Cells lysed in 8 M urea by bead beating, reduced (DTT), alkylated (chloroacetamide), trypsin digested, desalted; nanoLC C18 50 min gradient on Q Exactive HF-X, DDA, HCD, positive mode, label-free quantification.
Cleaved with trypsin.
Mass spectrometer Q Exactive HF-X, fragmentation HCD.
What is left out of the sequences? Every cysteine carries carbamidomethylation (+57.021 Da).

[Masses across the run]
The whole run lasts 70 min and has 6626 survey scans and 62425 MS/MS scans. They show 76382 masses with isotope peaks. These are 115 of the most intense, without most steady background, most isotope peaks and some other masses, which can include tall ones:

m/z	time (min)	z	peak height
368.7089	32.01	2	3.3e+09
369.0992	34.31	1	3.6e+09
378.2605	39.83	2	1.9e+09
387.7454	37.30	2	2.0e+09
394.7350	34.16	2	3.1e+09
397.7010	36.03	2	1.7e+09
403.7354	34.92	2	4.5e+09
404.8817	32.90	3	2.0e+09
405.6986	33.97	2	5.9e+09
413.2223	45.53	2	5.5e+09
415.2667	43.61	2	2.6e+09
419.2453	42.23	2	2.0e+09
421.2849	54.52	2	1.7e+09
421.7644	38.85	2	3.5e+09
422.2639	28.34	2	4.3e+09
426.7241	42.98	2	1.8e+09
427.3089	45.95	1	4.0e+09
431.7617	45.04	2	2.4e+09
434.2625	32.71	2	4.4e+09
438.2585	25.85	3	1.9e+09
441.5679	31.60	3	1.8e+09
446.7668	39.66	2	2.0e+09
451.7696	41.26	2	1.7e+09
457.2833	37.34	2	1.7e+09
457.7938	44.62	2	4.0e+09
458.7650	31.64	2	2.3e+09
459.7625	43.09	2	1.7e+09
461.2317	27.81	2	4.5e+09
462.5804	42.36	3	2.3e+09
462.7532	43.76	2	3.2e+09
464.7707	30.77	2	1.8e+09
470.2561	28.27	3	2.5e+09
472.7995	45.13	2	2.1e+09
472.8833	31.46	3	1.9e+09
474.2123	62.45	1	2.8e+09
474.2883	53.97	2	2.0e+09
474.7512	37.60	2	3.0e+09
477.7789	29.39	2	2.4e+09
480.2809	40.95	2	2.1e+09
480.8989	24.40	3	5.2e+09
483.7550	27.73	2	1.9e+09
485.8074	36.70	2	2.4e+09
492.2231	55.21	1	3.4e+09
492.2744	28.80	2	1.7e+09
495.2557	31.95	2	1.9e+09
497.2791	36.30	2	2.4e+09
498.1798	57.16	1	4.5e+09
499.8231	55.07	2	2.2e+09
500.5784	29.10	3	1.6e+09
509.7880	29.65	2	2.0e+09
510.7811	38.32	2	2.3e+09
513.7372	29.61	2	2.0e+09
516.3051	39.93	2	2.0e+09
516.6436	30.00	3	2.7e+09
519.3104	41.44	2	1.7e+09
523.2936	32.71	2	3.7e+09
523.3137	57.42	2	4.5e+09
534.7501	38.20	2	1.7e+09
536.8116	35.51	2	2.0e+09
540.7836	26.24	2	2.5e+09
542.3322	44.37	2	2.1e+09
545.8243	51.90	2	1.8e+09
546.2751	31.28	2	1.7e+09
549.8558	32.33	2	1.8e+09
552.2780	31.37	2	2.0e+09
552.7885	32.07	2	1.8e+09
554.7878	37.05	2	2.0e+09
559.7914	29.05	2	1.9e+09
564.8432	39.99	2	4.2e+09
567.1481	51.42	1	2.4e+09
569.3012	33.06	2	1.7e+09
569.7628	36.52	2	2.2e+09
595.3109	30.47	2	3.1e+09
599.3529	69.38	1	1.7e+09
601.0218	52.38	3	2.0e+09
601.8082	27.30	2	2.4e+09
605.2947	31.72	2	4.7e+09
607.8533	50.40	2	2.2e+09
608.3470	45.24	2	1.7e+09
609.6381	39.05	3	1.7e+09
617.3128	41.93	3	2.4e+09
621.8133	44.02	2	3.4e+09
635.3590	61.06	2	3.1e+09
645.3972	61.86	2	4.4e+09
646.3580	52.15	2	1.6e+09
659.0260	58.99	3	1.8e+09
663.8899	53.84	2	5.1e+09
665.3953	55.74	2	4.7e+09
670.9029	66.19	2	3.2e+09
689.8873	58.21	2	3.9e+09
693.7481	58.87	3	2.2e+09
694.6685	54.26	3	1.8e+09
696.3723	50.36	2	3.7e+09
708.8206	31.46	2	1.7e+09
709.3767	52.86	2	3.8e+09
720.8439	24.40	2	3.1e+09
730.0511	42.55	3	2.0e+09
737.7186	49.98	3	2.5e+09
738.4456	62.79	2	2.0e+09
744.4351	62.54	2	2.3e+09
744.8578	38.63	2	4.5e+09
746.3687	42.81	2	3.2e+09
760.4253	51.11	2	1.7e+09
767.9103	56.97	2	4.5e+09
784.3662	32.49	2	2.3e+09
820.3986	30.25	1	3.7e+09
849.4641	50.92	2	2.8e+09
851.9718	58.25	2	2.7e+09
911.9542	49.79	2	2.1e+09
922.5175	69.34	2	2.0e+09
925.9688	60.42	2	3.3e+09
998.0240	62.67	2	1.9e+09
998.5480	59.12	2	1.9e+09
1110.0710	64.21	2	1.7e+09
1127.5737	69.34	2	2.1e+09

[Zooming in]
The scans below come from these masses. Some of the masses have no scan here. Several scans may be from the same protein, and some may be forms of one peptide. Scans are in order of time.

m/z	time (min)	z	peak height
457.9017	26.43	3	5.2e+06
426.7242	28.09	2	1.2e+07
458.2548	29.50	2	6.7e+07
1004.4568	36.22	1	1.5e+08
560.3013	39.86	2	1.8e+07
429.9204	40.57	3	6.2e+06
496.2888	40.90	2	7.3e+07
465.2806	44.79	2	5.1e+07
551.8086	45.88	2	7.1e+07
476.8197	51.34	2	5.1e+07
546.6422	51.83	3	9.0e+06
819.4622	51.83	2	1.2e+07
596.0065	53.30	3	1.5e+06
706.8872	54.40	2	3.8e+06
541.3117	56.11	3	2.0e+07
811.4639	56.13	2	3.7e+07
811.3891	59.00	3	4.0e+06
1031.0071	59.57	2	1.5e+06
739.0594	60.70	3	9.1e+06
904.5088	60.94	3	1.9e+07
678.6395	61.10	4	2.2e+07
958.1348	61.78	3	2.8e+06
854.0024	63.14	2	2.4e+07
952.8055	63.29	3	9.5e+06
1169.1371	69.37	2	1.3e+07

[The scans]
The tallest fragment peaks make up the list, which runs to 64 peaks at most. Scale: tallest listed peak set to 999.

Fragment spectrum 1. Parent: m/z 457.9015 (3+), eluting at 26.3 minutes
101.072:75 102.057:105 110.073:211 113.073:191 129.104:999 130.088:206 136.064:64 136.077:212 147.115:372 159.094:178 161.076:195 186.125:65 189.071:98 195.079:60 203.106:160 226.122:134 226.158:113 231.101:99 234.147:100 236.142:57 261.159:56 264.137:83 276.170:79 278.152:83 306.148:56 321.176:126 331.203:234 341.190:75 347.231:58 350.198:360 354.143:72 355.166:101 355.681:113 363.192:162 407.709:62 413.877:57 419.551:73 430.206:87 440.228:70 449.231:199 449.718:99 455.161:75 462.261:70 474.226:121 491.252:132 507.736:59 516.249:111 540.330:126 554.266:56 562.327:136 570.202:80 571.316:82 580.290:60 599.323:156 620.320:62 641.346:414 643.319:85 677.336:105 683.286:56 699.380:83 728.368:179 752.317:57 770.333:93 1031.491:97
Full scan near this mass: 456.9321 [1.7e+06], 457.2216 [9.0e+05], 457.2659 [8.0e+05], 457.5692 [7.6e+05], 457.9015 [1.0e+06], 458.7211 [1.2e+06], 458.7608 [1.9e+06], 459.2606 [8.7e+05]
Peptide: not identified

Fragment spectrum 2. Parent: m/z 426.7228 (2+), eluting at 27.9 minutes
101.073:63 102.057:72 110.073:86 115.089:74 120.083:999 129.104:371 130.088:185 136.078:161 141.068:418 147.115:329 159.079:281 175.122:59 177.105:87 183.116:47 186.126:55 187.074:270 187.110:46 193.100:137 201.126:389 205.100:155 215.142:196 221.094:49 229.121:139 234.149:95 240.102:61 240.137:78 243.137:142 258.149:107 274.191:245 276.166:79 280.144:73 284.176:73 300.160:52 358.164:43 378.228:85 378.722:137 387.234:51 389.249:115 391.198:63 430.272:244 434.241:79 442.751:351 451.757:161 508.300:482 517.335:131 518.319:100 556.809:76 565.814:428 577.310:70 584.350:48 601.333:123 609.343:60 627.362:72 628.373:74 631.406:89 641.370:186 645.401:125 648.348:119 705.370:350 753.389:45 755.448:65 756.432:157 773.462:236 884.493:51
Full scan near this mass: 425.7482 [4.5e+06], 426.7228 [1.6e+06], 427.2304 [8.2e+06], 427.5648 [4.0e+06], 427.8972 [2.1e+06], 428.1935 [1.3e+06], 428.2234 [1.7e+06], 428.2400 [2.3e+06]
Peptide: FGAM[Oxidation]PVSK (prob. 99%)
Protein: 2-succinyl-5-enolpyruvyl-6-hydroxy-3-cyclohexene-1-carboxylate synthase (menD, A0AAW9JUB2)
Peak identities: 147.12: y1, 234.15: y2, 430.27: y4, 577.31: y5, 648.35: y6, 705.37: y7, 205.10: b2, 129.10: y1-H2O, 130.09: y1-NH3, 584.35: y6-CH4SO, 641.37: y7-CH4SO, 177.11: a2, 120.08: imm(F)

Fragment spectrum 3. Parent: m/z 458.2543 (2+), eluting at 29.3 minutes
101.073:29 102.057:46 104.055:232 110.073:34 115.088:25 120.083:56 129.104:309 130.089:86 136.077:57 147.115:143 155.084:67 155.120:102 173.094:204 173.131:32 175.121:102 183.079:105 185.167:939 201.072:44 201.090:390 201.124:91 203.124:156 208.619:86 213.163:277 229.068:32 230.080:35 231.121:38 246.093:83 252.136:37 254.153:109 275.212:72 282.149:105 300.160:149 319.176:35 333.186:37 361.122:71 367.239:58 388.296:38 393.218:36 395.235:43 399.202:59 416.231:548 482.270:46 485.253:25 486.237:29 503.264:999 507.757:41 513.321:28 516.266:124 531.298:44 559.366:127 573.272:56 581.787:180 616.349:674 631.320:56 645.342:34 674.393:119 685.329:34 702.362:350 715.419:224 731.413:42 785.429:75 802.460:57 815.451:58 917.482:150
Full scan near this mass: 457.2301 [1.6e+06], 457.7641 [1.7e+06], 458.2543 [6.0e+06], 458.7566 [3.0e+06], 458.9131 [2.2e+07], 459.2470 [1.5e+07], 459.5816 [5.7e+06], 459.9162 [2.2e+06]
Peptide: EAVISPGSR (prob. 99%)
Protein: 2-succinyl-5-enolpyruvyl-6-hydroxy-3-cyclohexene-1-carboxylate synthase (menD, A0AAW9JUB2)
Peak identities: 175.12: y1, 319.18: y3, 416.23: y4, 208.62: y4²⁺, 503.26: y5, 252.14: y5²⁺, 616.35: y6, 715.42: y7, 201.09: b2, 300.16: b3, 399.20: y4-NH3, 485.25: y5-H2O, 486.24: y5-NH3, 183.08: b2-H2O, 282.15: b3-H2O, 395.24: b4-H2O, 482.27: b5-H2O, 102.06: a1, 173.09: a2, 155.08: internal PG
Another precursor seems to contribute: VLGNGAVER, charge 2, m/z 457.76; its peaks: 213.16: b2, 531.30: y5, 645.34: y6, 702.36: y7, 815.45: y8

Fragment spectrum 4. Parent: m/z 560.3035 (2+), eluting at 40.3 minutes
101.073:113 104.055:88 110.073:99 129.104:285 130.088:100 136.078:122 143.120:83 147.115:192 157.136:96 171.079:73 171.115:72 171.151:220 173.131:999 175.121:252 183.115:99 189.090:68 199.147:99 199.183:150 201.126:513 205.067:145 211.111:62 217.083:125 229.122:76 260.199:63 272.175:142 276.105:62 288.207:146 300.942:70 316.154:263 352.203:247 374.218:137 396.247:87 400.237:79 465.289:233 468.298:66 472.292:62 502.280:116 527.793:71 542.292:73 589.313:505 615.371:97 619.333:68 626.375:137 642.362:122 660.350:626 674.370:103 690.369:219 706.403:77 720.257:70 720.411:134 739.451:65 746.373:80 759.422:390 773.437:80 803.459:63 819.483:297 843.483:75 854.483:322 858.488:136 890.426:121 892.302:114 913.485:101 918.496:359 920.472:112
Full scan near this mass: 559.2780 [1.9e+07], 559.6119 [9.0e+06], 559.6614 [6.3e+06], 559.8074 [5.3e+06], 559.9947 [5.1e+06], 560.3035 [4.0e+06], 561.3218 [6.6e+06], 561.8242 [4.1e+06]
Peptide: TVDIAM[Oxidation]TVPR isolated at M+1 (prob. 99%)
Protein: 2-succinyl-5-enolpyruvyl-6-hydroxy-3-cyclohexene-1-carboxylate synthase (menD, A0AAW9JUB2)
Peak identities: 175.12: y1, 272.18: y2, 472.29: y4, 619.33: y5, 690.37: y6, 803.46: y7, 201.13: b2, 316.15: b3, 739.45: y7-CH4SO, 854.48: y8-CH4SO, 183.12: b2-H2O, 173.13: a2, 104.06: imm(M)

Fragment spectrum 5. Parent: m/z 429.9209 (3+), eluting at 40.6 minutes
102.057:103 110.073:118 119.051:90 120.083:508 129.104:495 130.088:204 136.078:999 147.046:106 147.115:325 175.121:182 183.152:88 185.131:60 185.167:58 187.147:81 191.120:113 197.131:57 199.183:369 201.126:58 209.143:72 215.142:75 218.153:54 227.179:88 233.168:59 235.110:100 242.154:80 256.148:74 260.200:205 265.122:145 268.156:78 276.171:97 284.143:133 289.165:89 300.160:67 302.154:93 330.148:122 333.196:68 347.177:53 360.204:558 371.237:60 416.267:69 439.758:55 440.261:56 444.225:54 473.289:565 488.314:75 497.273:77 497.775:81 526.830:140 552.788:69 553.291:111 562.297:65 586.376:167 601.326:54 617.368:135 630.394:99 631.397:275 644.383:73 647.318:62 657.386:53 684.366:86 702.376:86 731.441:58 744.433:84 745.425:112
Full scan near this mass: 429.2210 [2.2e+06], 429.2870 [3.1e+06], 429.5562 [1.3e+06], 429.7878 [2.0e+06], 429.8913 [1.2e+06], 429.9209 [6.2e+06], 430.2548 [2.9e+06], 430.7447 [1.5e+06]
Peptide: TEKELTLLANR (prob. 99%)
Protein: 2-succinyl-5-enolpyruvyl-6-hydroxy-3-cyclohexene-1-carboxylate synthase (menD, A0AAW9JUB2)
Peak identities: 175.12: y1, 289.17: y2, 360.20: y3, 473.29: y4, 586.38: y5, 601.33: b5, 702.38: b6, 684.37: b6-H2O, 102.06: imm(E)

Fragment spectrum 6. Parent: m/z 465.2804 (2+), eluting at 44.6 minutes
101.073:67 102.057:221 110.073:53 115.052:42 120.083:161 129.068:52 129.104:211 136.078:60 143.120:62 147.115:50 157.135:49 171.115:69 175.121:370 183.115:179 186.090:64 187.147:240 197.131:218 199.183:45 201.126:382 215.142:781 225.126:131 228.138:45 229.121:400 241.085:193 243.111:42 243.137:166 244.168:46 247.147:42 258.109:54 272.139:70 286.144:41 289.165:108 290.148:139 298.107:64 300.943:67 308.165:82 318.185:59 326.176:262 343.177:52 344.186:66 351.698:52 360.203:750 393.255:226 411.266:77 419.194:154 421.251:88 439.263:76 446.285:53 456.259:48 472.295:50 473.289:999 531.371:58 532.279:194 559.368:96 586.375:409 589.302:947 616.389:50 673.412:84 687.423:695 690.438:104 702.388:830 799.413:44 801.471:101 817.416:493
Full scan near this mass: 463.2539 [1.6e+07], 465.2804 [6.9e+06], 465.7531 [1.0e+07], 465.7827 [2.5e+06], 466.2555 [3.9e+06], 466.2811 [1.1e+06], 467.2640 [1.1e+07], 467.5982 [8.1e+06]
Relative to scan 5, the neutral mass is about 358.19 Da lighter. Shared peaks include scan 5's y1, y2, y3, y4 and y5. Moved by the same mass: that scan's b5 to 243.14 (b2 here), b6 to 344.19 (b3 here).
Peptide: ELTLLANR (prob. 99%)
Protein: 2-succinyl-5-enolpyruvyl-6-hydroxy-3-cyclohexene-1-carboxylate synthase (menD, A0AAW9JUB2)
Peak identities: 175.12: y1, 289.17: y2, 360.20: y3, 473.29: y4, 586.38: y5, 687.42: y6, 243.14: b2, 344.19: b3, 272.14: y2-NH3, 343.18: y3-NH3, 456.26: y4-NH3, 225.13: b2-H2O, 326.18: b3-H2O, 439.26: b4-H2O, 102.06: a1, 215.14: a2, 186.09: internal AN

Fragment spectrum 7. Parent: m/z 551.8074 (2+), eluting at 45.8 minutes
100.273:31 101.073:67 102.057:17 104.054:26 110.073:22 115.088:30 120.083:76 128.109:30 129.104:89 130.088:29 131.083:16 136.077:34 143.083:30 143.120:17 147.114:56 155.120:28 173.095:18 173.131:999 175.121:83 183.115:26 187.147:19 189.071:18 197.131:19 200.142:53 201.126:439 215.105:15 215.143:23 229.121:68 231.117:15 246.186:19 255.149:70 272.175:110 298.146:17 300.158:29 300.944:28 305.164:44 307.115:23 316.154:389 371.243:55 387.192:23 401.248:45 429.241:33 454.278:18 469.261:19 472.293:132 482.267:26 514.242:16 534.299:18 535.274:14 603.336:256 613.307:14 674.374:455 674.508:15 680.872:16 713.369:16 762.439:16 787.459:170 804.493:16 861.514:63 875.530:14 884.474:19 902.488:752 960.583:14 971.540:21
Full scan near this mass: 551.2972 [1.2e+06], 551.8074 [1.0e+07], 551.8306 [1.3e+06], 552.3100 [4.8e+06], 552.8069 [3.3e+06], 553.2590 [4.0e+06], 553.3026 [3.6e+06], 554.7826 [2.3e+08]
Peptide: TVDIAMTVPR (prob. 99%)
Protein: 2-succinyl-5-enolpyruvyl-6-hydroxy-3-cyclohexene-1-carboxylate synthase (menD, A0AAW9JUB2)
Peak identities: 175.12: y1, 272.18: y2, 371.24: y3, 472.29: y4, 603.34: y5, 674.37: y6, 787.46: y7, 902.49: y8, 201.13: b2, 316.15: b3, 429.24: b4, 255.15: y2-NH3, 454.28: y4-H2O, 884.47: y8-H2O, 183.12: b2-H2O, 298.15: b3-H2O, 482.27: b5-H2O, 613.31: b6-H2O, 173.13: a2, 401.25: a4, 197.13: internal VP, 215.11: internal VD, 229.12: internal DI, 300.16: internal DIA, 104.05: imm(M)

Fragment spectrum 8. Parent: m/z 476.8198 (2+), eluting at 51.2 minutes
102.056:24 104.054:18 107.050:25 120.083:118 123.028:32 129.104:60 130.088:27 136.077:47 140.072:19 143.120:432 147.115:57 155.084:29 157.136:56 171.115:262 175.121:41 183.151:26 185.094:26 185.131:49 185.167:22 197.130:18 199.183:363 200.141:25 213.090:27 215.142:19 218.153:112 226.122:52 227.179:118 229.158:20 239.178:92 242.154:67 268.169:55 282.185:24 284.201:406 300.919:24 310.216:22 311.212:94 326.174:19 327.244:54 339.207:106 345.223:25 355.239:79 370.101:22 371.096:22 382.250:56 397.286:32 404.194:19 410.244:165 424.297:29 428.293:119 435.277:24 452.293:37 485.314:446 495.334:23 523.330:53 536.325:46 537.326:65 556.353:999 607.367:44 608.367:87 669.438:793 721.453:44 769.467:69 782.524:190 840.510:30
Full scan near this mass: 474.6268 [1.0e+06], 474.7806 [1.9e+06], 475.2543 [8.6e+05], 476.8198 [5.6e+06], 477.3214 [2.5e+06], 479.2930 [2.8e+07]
Peptide: GLIIAGPLAK (prob. 99%)
Protein: 2-succinyl-5-enolpyruvyl-6-hydroxy-3-cyclohexene-1-carboxylate synthase (menD, A0AAW9JUB2)
Peak identities: 147.12: y1, 218.15: y2, 428.29: y4, 485.31: y5, 556.35: y6, 669.44: y7, 782.52: y8, 171.12: b2, 284.20: b3, 397.29: b4, 129.10: y1-H2O, 130.09: y1-NH3, 200.14: y2-H2O, 143.12: a2, 155.08: internal GP, 157.14: internal IA-CO, 185.13: internal IA, 199.18: internal LI-CO, 226.12: internal AGP, 227.18: internal LI, 242.15: internal IAG, 268.17: internal GPL, 282.19: internal PLA, 339.21: internal IAGP, 355.24: internal IIAG

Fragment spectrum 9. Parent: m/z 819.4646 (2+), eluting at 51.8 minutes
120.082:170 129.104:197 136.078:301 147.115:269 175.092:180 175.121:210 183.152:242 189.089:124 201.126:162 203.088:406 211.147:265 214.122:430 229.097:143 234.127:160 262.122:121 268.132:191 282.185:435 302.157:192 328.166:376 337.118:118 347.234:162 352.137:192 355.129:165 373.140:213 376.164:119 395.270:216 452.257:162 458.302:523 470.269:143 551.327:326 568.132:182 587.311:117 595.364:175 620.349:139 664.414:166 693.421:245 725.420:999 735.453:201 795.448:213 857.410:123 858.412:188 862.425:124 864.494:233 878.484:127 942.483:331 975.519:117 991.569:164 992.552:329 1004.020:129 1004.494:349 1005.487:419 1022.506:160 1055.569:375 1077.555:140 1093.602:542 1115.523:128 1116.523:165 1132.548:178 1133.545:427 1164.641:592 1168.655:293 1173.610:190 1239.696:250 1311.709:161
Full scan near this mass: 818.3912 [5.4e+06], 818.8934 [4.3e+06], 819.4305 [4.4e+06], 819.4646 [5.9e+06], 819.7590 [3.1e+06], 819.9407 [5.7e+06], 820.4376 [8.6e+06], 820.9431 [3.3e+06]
Peptide: STPLALLM[Oxidation]AEHPTLK (prob. 99%)
Protein: 2-succinyl-5-enolpyruvyl-6-hydroxy-3-cyclohexene-1-carboxylate synthase (menD, A0AAW9JUB2)
Peak identities: 147.12: y1, 458.30: y4, 595.36: y5, 795.45: y7, 942.48: y8, 1055.57: y9, 1168.66: y10, 1239.70: y11, 620.35: y11²⁺, 725.42: y13²⁺, 189.09: b2, 470.27: b5, 129.10: y1-H2O, 878.48: y8-CH4SO, 991.57: y9-CH4SO, 693.42: y13-CH4SO²⁺, 268.13: b3-H2O, 452.26: b5-H2O, 282.19: internal PLA, 395.27: internal PLAL

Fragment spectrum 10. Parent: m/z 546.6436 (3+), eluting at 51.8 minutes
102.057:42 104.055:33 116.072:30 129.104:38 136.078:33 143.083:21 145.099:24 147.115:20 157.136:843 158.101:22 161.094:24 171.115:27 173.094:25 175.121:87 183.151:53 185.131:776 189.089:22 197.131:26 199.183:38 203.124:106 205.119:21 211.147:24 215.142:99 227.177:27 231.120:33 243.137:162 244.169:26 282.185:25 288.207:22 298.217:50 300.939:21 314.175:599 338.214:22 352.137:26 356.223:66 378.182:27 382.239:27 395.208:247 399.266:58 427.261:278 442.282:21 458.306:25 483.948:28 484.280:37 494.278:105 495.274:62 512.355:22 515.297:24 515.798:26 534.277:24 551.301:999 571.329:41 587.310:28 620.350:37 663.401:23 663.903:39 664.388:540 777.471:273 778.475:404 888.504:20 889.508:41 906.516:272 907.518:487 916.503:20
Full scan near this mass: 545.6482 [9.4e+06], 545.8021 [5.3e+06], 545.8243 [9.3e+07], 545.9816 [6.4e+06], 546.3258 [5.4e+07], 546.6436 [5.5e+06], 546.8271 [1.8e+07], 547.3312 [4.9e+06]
Same neutral mass as scan 9, at another charge and at about the same time. Shared peaks include scan 9's b2, y1, y4 and y11²⁺.
Peptide: STPLALLM[Oxidation]AEHPTLK (prob. 90%)
Protein: 2-succinyl-5-enolpyruvyl-6-hydroxy-3-cyclohexene-1-carboxylate synthase (menD, A0AAW9JUB2)
Peak identities: 147.12: y1, 458.31: y4, 620.35: y11²⁺, 189.09: b2, 161.09: a2, 104.06: imm(M)

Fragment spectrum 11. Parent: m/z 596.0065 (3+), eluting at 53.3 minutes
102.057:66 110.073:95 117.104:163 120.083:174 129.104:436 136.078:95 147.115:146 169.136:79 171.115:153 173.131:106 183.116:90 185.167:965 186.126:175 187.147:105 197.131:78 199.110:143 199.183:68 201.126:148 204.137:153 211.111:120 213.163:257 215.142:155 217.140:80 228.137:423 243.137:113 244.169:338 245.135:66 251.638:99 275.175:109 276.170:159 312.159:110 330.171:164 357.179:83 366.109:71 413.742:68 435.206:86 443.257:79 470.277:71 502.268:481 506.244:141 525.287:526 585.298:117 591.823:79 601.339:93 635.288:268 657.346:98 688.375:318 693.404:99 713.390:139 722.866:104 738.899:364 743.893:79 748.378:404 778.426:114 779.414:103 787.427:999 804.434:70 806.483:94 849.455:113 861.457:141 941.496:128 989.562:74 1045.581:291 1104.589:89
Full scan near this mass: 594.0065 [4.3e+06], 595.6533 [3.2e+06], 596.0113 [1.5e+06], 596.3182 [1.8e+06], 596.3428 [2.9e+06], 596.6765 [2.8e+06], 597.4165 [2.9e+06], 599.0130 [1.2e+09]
Peptide: VIPTGTIDKIIEACAGK (prob. 99%)
Protein: 2-succinyl-5-enolpyruvyl-6-hydroxy-3-cyclohexene-1-carboxylate synthase (menD, A0AAW9JUB2)
Peak identities: 147.12: y1, 204.14: y2, 275.18: y3, 435.21: y4, 506.24: y5, 635.29: y6, 748.38: y7, 861.46: y8, 989.56: y9, 1104.59: y10, 688.38: y13²⁺, 738.90: y14²⁺, 787.43: y15²⁺, 525.29: y15³⁺, 213.16: b2, 129.10: y1-H2O, 186.13: y2-H2O, 778.43: y15-H2O²⁺, 185.17: a2, 312.16: internal TID-H2O, 330.17: internal TID, 357.18: internal PTGT, 585.30: internal PTGTID, 102.06: imm(E)

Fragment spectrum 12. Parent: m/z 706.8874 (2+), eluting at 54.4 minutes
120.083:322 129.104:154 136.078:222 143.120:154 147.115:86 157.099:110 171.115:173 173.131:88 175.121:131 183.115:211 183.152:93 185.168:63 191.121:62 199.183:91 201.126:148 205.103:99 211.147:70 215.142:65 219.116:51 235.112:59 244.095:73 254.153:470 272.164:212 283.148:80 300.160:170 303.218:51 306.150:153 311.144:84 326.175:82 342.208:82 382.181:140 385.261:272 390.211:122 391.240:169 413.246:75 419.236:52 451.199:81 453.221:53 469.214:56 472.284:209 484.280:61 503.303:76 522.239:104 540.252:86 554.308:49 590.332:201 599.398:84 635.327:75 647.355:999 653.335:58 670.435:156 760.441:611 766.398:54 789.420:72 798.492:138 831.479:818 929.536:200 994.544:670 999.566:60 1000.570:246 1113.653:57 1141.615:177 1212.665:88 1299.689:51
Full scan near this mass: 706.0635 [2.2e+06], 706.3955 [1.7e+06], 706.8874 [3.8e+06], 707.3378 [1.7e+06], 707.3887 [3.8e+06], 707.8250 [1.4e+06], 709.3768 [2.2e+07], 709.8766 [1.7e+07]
Peptide: LSAFYALGSINTR (prob. 99%)
Protein: Abortive phage infection protein (BN424_mp0014, A0A1Z5AWY3)
Peak identities: 175.12: y1, 390.21: y3, 503.30: y4, 590.33: y5, 647.36: y6, 760.44: y7, 831.48: y8, 994.54: y9, 1141.62: y10, 1299.69: y12, 201.13: b2, 272.16: b3, 419.24: b4, 653.34: b6, 183.12: b2-H2O, 254.15: b3-H2O, 635.33: b6-H2O, 173.13: a2, 391.24: a4, 191.12: internal AF-CO, 219.12: internal AF, 235.11: internal YA, 283.15: internal FY-CO, 306.15: internal SAF, 311.14: internal FY, 382.18: internal AFY, 453.22: internal AFYA, 469.21: internal SAFY, 120.08: imm(F), 136.08: imm(Y)
Another precursor seems to contribute: AVELAMQATIPLR, charge 2, m/z 706.91; its peaks: 171.12: b2, 300.16: b3, 385.26: y3, 413.25: b4, 484.28: b5, 599.40: y5, 670.44: y6, 798.49: y7, 929.54: y8, 1000.57: y9, 1113.65: y10

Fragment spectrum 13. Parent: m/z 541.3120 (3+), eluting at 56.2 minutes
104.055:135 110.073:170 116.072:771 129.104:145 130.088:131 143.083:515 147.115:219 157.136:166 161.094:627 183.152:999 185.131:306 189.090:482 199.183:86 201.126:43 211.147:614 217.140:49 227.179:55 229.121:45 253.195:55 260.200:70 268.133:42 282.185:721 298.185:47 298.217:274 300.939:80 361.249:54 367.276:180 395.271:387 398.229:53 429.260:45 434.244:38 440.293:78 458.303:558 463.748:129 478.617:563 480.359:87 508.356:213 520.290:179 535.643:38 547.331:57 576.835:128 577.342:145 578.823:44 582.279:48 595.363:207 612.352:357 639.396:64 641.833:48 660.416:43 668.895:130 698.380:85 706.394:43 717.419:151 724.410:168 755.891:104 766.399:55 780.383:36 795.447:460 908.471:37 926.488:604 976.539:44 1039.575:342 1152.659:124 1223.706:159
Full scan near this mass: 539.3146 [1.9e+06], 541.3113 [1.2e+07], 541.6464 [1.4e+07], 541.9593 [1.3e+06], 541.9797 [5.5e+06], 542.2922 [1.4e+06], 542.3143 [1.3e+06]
Compared with scan 10, the neutral mass is about 15.99 Da lighter. The peaks in common include that scan's b2, y1 and y4. Shifted by that mass, divided by the ion's charge: scan 10's y11²⁺ to 612.35.
Peptide: STPLALLMAEHPTLK (prob. 99%)
Protein: 2-succinyl-5-enolpyruvyl-6-hydroxy-3-cyclohexene-1-carboxylate synthase (menD, A0AAW9JUB2)
Peak identities: 147.12: y1, 260.20: y2, 361.25: y3, 458.30: y4, 595.36: y5, 298.19: y5²⁺, 724.41: y6, 795.45: y7, 398.23: y7²⁺, 926.49: y8, 463.75: y8²⁺, 1039.58: y9, 520.29: y9²⁺, 1152.66: y10, 576.84: y10²⁺, 1223.71: y11, 612.35: y11²⁺, 668.90: y12²⁺, 717.42: y13²⁺, 478.62: y13³⁺, 189.09: b2, 129.10: y1-H2O, 130.09: y1-NH3, 440.29: y4-H2O, 706.39: y6-H2O, 908.47: y8-H2O, 268.13: b3-H2O, 161.09: a2, 157.14: internal LA-CO, 183.15: internal PL-CO, 185.13: internal LA, 199.18: internal LL-CO, 211.15: internal PL, 227.18: internal LL, 282.19: internal PLA, 298.22: internal LAL, 395.27: internal PLAL, 429.26: internal ALLM, 508.36: internal PLALL, 639.40: internal PLALLM, 104.06: imm(M), 110.07: imm(H), 577.34: y10²⁺ M+1

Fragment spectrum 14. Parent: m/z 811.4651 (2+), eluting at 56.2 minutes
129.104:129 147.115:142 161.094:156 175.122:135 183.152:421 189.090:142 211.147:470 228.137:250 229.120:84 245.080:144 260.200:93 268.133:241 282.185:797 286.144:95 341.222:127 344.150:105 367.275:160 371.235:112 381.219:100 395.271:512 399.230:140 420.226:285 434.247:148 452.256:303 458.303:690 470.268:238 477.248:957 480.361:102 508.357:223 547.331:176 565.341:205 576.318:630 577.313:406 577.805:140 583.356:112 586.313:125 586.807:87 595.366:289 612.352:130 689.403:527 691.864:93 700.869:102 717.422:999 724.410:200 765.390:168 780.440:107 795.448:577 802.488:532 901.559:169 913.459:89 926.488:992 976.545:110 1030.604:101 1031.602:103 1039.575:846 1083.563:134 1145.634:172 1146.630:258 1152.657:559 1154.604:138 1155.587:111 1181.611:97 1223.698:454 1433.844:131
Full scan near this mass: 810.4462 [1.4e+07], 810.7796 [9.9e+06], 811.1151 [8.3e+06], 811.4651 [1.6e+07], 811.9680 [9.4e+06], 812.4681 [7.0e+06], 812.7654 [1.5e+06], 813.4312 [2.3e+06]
Same neutral mass as scan 13, in a different charge state and at about the same time. Shared peaks include scan 13's y6, y7, y8, y9, y10, y11, y11²⁺ and y13²⁺.
Peptide: STPLALLMAEHPTLK (prob. 99%)
Protein: 2-succinyl-5-enolpyruvyl-6-hydroxy-3-cyclohexene-1-carboxylate synthase (menD, A0AAW9JUB2)
Peak identities: 147.12: y1, 260.20: y2, 458.30: y4, 595.37: y5, 724.41: y6, 795.45: y7, 926.49: y8, 1039.58: y9, 1152.66: y10, 1223.70: y11, 612.35: y11²⁺, 1433.84: y13, 717.42: y13²⁺, 189.09: b2, 286.14: b3, 399.23: b4, 470.27: b5, 583.36: b6, 129.10: y1-H2O, 268.13: b3-H2O, 381.22: b4-H2O, 452.26: b5-H2O, 565.34: b6-H2O, 161.09: a2, 371.24: a4, 183.15: internal PL-CO, 211.15: internal PL, 282.19: internal PLA, 395.27: internal PLAL, 508.36: internal PLALL

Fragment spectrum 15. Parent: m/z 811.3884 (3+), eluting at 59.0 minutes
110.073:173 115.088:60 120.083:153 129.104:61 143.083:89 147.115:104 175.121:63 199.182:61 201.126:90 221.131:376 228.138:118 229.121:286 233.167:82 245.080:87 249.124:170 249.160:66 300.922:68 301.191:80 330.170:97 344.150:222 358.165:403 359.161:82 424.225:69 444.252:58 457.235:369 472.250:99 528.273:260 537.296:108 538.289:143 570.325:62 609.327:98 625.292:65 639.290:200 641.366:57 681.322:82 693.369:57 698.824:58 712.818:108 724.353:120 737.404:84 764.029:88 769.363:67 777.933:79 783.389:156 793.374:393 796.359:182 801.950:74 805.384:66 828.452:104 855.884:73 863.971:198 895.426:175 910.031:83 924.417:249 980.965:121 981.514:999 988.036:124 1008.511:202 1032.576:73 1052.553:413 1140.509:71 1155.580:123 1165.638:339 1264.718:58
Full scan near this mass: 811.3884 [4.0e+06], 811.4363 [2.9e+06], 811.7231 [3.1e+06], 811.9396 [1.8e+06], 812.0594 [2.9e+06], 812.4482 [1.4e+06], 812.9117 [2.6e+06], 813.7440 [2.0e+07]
Peptide: AATDLIHCEEHFLVDEFTER (prob. 99%)
Protein: 2-succinyl-5-enolpyruvyl-6-hydroxy-3-cyclohexene-1-carboxylate synthase (menD, A0AAW9JUB2)
Peak identities: 175.12: y1, 681.32: y5, 796.36: y6, 895.43: y7, 1008.51: y8, 1155.58: y9, 855.88: y13²⁺, 924.42: y14²⁺, 980.97: y15²⁺, 764.03: y18³⁺, 143.08: b2, 359.16: b4, 472.25: b5, 1140.51: b10, 639.29: b11²⁺, 712.82: b12²⁺, 769.36: b13²⁺, 115.09: a2, 444.25: a5, 805.38: parent-H2O³⁺, 330.17: internal TDL, 344.15: internal VDE, 110.07: imm(H), 120.08: imm(F)
Another precursor seems to contribute: IDEVLAPFAELNYK, charge 2, m/z 811.44; its peaks: 147.12: y1, 229.12: b2, 358.17: b3, 424.23: y3, 457.24: b4, 981.51: y8, 1052.55: y9, 1165.64: y10

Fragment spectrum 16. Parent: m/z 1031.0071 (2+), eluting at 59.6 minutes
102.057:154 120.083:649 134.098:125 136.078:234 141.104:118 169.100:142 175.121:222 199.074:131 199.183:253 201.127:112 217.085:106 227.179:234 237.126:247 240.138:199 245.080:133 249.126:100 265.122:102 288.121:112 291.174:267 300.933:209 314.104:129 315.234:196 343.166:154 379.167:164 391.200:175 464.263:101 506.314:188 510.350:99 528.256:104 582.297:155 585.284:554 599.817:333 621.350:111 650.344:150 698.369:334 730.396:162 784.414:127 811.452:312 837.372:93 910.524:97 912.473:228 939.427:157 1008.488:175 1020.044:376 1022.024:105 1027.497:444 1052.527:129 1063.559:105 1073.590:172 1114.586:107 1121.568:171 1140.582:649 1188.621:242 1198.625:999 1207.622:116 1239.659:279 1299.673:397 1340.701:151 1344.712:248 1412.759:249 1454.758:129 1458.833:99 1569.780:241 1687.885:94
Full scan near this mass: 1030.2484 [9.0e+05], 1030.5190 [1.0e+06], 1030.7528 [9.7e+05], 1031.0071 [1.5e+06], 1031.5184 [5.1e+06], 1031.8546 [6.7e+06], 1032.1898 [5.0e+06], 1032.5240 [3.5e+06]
Peptide: TYGGIDNTVIDQYDAFLR (prob. 90%)
Protein: 2-succinyl-5-enolpyruvyl-6-hydroxy-3-cyclohexene-1-carboxylate synthase (menD, A0AAW9JUB2)
Peak identities: 175.12: y1, 506.31: y4, 621.35: y5, 784.41: y6, 912.47: y7, 1027.50: y8, 1140.58: y9, 1239.66: y10, 1340.70: y11, 1454.76: y12, 1569.78: y13, 265.12: b2, 379.17: b4, 237.13: a2, 343.17: internal IDN, 120.08: imm(F), 136.08: imm(Y)

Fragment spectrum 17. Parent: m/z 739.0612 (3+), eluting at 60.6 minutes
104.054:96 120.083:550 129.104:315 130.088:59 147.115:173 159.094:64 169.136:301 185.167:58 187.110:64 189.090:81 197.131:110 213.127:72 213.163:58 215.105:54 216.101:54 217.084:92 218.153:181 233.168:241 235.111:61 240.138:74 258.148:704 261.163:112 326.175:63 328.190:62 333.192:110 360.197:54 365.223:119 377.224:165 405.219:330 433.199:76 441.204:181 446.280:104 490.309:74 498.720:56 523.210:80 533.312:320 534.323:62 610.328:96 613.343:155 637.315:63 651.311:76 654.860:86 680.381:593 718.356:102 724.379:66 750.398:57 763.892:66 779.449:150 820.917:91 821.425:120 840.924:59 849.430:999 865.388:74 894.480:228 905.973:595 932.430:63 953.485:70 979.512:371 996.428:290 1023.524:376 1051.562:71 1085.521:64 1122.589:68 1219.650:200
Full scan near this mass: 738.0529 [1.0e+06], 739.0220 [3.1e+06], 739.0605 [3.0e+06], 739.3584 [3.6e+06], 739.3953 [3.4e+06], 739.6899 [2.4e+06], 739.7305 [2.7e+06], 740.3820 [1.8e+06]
Peptide: SGLFIGNSMPIRDVDTFFAK (prob. 90%)
Protein: 2-succinyl-5-enolpyruvyl-6-hydroxy-3-cyclohexene-1-carboxylate synthase (menD, A0AAW9JUB2)
Peak identities: 147.12: y1, 218.15: y2, 365.22: y3, 613.34: y5, 654.86: y11²⁺, 763.89: y13²⁺, 820.92: y14²⁺, 849.43: y15²⁺, 905.97: y16²⁺, 979.51: y17²⁺, 258.15: b3, 405.22: b4, 129.10: y1-H2O, 130.09: y1-NH3, 840.92: y15-NH3²⁺, 240.14: b3-H2O, 377.22: a4, 187.11: internal DV-CO, 189.09: internal DT-CO, 215.11: internal DV, 217.08: internal DT, 233.17: internal LF-CO, 261.16: internal LF, 104.05: imm(M), 120.08: imm(F), 821.43: y14²⁺ M+1

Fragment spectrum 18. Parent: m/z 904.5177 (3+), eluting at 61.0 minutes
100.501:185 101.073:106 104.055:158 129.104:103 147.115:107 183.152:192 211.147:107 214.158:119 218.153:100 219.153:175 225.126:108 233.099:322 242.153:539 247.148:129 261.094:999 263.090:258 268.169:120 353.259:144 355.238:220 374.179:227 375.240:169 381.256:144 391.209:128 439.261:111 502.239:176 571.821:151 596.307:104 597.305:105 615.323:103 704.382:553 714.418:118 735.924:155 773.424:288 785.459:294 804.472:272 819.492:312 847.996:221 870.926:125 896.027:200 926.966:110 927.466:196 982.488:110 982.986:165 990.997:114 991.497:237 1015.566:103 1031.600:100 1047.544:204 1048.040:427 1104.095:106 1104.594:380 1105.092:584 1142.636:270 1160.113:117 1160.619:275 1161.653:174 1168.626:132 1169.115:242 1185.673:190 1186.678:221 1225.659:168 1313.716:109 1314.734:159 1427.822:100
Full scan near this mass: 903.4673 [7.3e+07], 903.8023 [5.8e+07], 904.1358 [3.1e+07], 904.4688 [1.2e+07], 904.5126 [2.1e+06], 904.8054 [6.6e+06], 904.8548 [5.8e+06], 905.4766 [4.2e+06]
Peptide: GPVHLNFPLREPLVPILDPSPFTR (prob. 60%)
Protein: 2-succinyl-5-enolpyruvyl-6-hydroxy-3-cyclohexene-1-carboxylate synthase (menD, A0AAW9JUB2), if the peptide is right
Peak identities: 704.38: y6, 1142.64: y10, 571.82: y10²⁺, 391.21: b4, 735.92: b13²⁺, 785.46: b14²⁺

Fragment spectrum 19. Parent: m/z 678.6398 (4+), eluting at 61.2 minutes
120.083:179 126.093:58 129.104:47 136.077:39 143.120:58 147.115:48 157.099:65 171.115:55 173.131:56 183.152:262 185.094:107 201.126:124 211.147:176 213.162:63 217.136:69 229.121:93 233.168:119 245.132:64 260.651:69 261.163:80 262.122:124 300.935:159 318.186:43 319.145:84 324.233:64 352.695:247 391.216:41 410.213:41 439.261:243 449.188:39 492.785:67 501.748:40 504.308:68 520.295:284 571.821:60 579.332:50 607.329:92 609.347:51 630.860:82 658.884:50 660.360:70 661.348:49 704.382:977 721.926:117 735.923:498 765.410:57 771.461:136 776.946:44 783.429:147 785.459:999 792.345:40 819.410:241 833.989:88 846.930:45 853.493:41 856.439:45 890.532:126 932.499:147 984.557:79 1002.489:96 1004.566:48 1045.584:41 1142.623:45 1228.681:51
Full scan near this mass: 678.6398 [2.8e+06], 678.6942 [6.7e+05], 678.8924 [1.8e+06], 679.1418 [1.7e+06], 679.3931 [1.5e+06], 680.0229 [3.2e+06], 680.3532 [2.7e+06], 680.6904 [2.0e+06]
Peptide: GPVHLNFPLREPLVPILDPSPFTR (prob. 90%)
Protein: 2-succinyl-5-enolpyruvyl-6-hydroxy-3-cyclohexene-1-carboxylate synthase (menD, A0AAW9JUB2)
Peak identities: 520.30: y4, 260.65: y4²⁺, 607.33: y5, 704.38: y6, 352.70: y6²⁺, 819.41: y7, 410.21: y7²⁺, 932.50: y8, 1045.58: y9, 1142.62: y10, 571.82: y10²⁺, 391.22: b4, 504.31: b5, 765.41: b7, 630.86: b11²⁺, 735.92: b13²⁺, 785.46: b14²⁺, 833.99: b15²⁺, 890.53: b16²⁺, 776.95: b14-NH3²⁺, 157.10: internal PS-CO, 183.15: internal PL-CO, 185.09: internal PS, 201.13: internal LD-CO, 211.15: internal PL, 213.16: internal LV, 217.14: internal FP-CO, 229.12: internal LD, 245.13: internal FP, 262.12: internal NF, 324.23: internal PIL, 439.26: internal EPLV, 120.08: imm(F)

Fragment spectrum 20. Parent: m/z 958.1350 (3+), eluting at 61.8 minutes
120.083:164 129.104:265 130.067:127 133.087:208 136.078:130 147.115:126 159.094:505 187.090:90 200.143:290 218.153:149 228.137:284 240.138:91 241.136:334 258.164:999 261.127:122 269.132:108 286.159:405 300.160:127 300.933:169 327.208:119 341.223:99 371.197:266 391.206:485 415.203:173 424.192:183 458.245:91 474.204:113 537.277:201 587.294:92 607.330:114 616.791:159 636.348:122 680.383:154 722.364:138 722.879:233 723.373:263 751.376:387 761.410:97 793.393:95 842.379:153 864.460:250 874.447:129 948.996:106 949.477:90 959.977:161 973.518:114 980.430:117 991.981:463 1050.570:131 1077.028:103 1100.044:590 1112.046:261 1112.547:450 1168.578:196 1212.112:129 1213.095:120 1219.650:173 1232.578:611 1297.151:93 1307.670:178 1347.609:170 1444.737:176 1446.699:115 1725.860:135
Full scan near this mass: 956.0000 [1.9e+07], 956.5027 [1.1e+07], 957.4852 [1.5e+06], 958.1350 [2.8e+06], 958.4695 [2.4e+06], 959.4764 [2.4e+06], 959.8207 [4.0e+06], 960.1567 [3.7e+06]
Peptide: WVESFAGIPYYLVDPGEEWKDPM[Oxidation]K (prob. 90%)
Protein: 2-succinyl-5-enolpyruvyl-6-hydroxy-3-cyclohexene-1-carboxylate synthase (menD, A0AAW9JUB2)
Peak identities: 147.12: y1, 391.21: y3, 1232.58: y10, 616.79: y10²⁺, 1347.61: y11, 991.98: y16²⁺, 1077.03: y18²⁺, 1112.55: y19²⁺, 286.16: b2, 415.20: b3, 129.10: y1-H2O, 327.21: y3-CH4SO, 1168.58: y10-CH4SO, 959.98: y16-CH4SO²⁺, 258.16: a2, 424.19: internal PYY, 537.28: internal IPYY, 636.35: internal PYYLV, 751.38: internal PYYLVD, 120.08: imm(F), 136.08: imm(Y), 159.09: imm(W)

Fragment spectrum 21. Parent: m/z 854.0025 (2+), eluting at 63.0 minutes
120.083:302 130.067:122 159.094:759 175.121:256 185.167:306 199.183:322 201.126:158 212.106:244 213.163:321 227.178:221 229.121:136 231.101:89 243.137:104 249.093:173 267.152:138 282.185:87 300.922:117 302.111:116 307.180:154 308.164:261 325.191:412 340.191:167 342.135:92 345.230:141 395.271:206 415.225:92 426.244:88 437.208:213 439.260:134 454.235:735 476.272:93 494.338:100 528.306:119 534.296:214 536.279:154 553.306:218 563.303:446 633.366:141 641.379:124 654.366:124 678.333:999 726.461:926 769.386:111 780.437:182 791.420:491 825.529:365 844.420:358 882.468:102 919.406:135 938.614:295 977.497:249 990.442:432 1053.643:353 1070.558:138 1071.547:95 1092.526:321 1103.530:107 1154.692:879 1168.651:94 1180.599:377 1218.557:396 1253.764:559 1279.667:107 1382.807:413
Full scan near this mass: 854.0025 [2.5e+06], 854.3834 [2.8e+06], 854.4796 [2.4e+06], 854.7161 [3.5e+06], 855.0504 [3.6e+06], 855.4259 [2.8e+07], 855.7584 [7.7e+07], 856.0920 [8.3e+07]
Peptide: NPLEVTDLVPEVIIR (prob. 99%)
Protein: 2-succinyl-5-enolpyruvyl-6-hydroxy-3-cyclohexene-1-carboxylate synthase (menD, A0AAW9JUB2)
Peak identities: 175.12: y1, 726.46: y6, 825.53: y7, 938.61: y8, 1053.64: y9, 1154.69: y10, 1253.76: y11, 1382.81: y12, 212.11: b2, 325.19: b3, 454.24: b4, 553.31: b5, 769.39: b7, 882.47: b8, 307.18: b3-H2O, 308.16: b3-NH3, 437.21: b4-NH3, 536.28: b5-NH3, 426.24: a4, 340.19: internal PLE, 439.26: internal PLEV
Another precursor seems to contribute: LLTEALGDKVQLVGDDLFVTNTAK, charge 3, m/z 854.14; its peaks: 227.18: b2, 528.31: b5, 534.30: y5, 633.37: y6, 780.44: y7, 1180.60: y11, 1279.67: y12

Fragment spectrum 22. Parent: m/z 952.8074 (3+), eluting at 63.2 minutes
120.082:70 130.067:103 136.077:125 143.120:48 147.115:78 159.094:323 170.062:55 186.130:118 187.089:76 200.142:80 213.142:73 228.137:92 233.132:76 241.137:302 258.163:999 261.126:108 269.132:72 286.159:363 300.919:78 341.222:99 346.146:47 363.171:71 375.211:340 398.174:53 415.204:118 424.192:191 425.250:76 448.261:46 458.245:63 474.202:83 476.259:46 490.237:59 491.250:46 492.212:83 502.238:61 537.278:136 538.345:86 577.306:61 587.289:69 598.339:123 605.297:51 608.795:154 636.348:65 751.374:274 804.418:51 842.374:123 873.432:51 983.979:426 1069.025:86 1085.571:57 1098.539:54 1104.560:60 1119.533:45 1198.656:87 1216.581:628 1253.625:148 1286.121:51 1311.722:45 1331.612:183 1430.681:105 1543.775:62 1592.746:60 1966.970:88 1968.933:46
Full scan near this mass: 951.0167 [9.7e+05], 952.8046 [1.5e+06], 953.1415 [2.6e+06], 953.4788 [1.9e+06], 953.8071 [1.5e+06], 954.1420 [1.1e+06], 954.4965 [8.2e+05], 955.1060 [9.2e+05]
Relative to scan 20, the neutral mass is about 15.98 Da lighter. Recurring here: scan 20's b2, b3 and y1. Moved by the same mass, divided by the ion's charge: scan 20's y10 to 1216.58, y10²⁺ to 608.80, y11 to 1331.61, y16²⁺ to 983.98, y18²⁺ to 1069.03.
Peptide: WVESFAGIPYYLVDPGEEWKDPMK (prob. 99%)
Protein: 2-succinyl-5-enolpyruvyl-6-hydroxy-3-cyclohexene-1-carboxylate synthase (menD, A0AAW9JUB2)
Peak identities: 147.12: y1, 375.21: y3, 490.24: y4, 804.42: y6, 1119.53: y9, 1216.58: y10, 608.80: y10²⁺, 1331.61: y11, 1430.68: y12, 1543.78: y13, 983.98: y16²⁺, 1069.03: y18²⁺, 1104.56: y19²⁺, 1286.12: y22²⁺, 286.16: b2, 415.20: b3, 502.24: b4, 258.16: a2, 233.13: internal PY-CO, 261.13: internal PY, 363.17: internal SFAG, 424.19: internal PYY, 537.28: internal IPYY, 636.35: internal PYYLV, 751.37: internal PYYLVD, 120.08: imm(F), 136.08: imm(Y), 159.09: imm(W)

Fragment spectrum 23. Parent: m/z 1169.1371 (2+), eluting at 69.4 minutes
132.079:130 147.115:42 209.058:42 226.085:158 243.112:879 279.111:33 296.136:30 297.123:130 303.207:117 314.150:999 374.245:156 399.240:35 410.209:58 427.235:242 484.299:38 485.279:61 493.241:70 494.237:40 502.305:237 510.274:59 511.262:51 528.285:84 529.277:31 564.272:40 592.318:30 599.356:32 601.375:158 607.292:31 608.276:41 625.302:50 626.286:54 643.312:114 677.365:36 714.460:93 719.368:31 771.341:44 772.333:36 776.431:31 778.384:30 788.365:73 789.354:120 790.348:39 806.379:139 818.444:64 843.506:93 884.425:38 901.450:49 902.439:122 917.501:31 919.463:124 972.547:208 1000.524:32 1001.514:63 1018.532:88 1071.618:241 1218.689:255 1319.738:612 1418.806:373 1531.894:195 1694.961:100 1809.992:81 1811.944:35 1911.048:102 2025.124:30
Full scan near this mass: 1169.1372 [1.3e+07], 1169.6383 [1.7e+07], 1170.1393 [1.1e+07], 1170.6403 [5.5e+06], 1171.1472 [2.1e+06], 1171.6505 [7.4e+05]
Peptide: NQALTDYLVTFVEELVQAGVK (prob. 99%)
Protein: 2-succinyl-5-enolpyruvyl-6-hydroxy-3-cyclohexene-1-carboxylate synthase (menD, A0AAW9JUB2)
Peak identities: 147.12: y1, 303.21: y3, 374.25: y4, 502.31: y5, 601.38: y6, 714.46: y7, 843.51: y8, 972.55: y9, 1071.62: y10, 1218.69: y11, 1319.74: y12, 1418.81: y13, 1531.89: y14, 1694.96: y15, 1809.99: y16, 1911.05: y17, 243.11: b2, 314.15: b3, 427.24: b4, 528.29: b5, 643.31: b6, 806.38: b7, 919.46: b8, 1018.53: b9, 485.28: y5-NH3, 226.09: b2-NH3, 296.14: b3-H2O, 297.12: b3-NH3, 410.21: b4-NH3, 510.27: b5-H2O, 511.26: b5-NH3, 625.30: b6-H2O, 626.29: b6-NH3, 788.37: b7-H2O, 789.35: b7-NH3, 901.45: b8-H2O, 902.44: b8-NH3, 1000.52: b9-H2O, 1001.51: b9-NH3, 399.24: a4, 778.38: a7

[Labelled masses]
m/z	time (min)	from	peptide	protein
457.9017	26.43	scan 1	unassigned	-
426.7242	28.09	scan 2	FGAM[Oxidation]PVSK	menD
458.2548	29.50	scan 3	EAVISPGSR	menD
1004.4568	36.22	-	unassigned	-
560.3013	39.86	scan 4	TVDIAM[Oxidation]TVPR isolated at M+1	menD
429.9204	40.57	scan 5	TEKELTLLANR	menD
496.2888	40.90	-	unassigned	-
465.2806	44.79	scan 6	ELTLLANR	menD
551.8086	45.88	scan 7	TVDIAMTVPR	menD
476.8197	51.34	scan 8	GLIIAGPLAK	menD
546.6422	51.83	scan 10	STPLALLM[Oxidation]AEHPTLK	menD
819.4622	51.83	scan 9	STPLALLM[Oxidation]AEHPTLK	menD
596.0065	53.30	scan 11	VIPTGTIDKIIEACAGK	menD
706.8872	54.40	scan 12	LSAFYALGSINTR	Abortive phage infection protein (A0A1Z5AWY3)
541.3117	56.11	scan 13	STPLALLMAEHPTLK	menD
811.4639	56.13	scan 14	STPLALLMAEHPTLK	menD
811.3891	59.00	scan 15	AATDLIHCEEHFLVDEFTER	menD
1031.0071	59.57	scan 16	TYGGIDNTVIDQYDAFLR	menD
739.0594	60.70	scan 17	SGLFIGNSMPIRDVDTFFAK	menD
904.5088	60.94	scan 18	GPVHLNFPLREPLVPILDPSPFTR (uncertain)	menD, if the peptide is right
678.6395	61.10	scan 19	GPVHLNFPLREPLVPILDPSPFTR	menD
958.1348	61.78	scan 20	WVESFAGIPYYLVDPGEEWKDPM[Oxidation]K	menD
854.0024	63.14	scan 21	NPLEVTDLVPEVIIR	menD
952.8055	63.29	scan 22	WVESFAGIPYYLVDPGEEWKDPMK	menD
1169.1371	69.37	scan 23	NQALTDYLVTFVEELVQAGVK	menD

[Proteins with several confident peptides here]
- Scans 2, 3, 4, 5, 6, 7, 8, 9, 10, 11, 13, 14, 15, 16, 17, 19, 20, 21, 22 and 23: 15 peptides of 2-succinyl-5-enolpyruvyl-6-hydroxy-3-cyclohexene-1-carboxylate synthase (menD, A0AAW9JUB2). These scans cover residues 5-49, 157-190, 205-221, 223-232, 260-300, 305-348 and 399-429 of its 579 residues. Scan 18 may belong here too.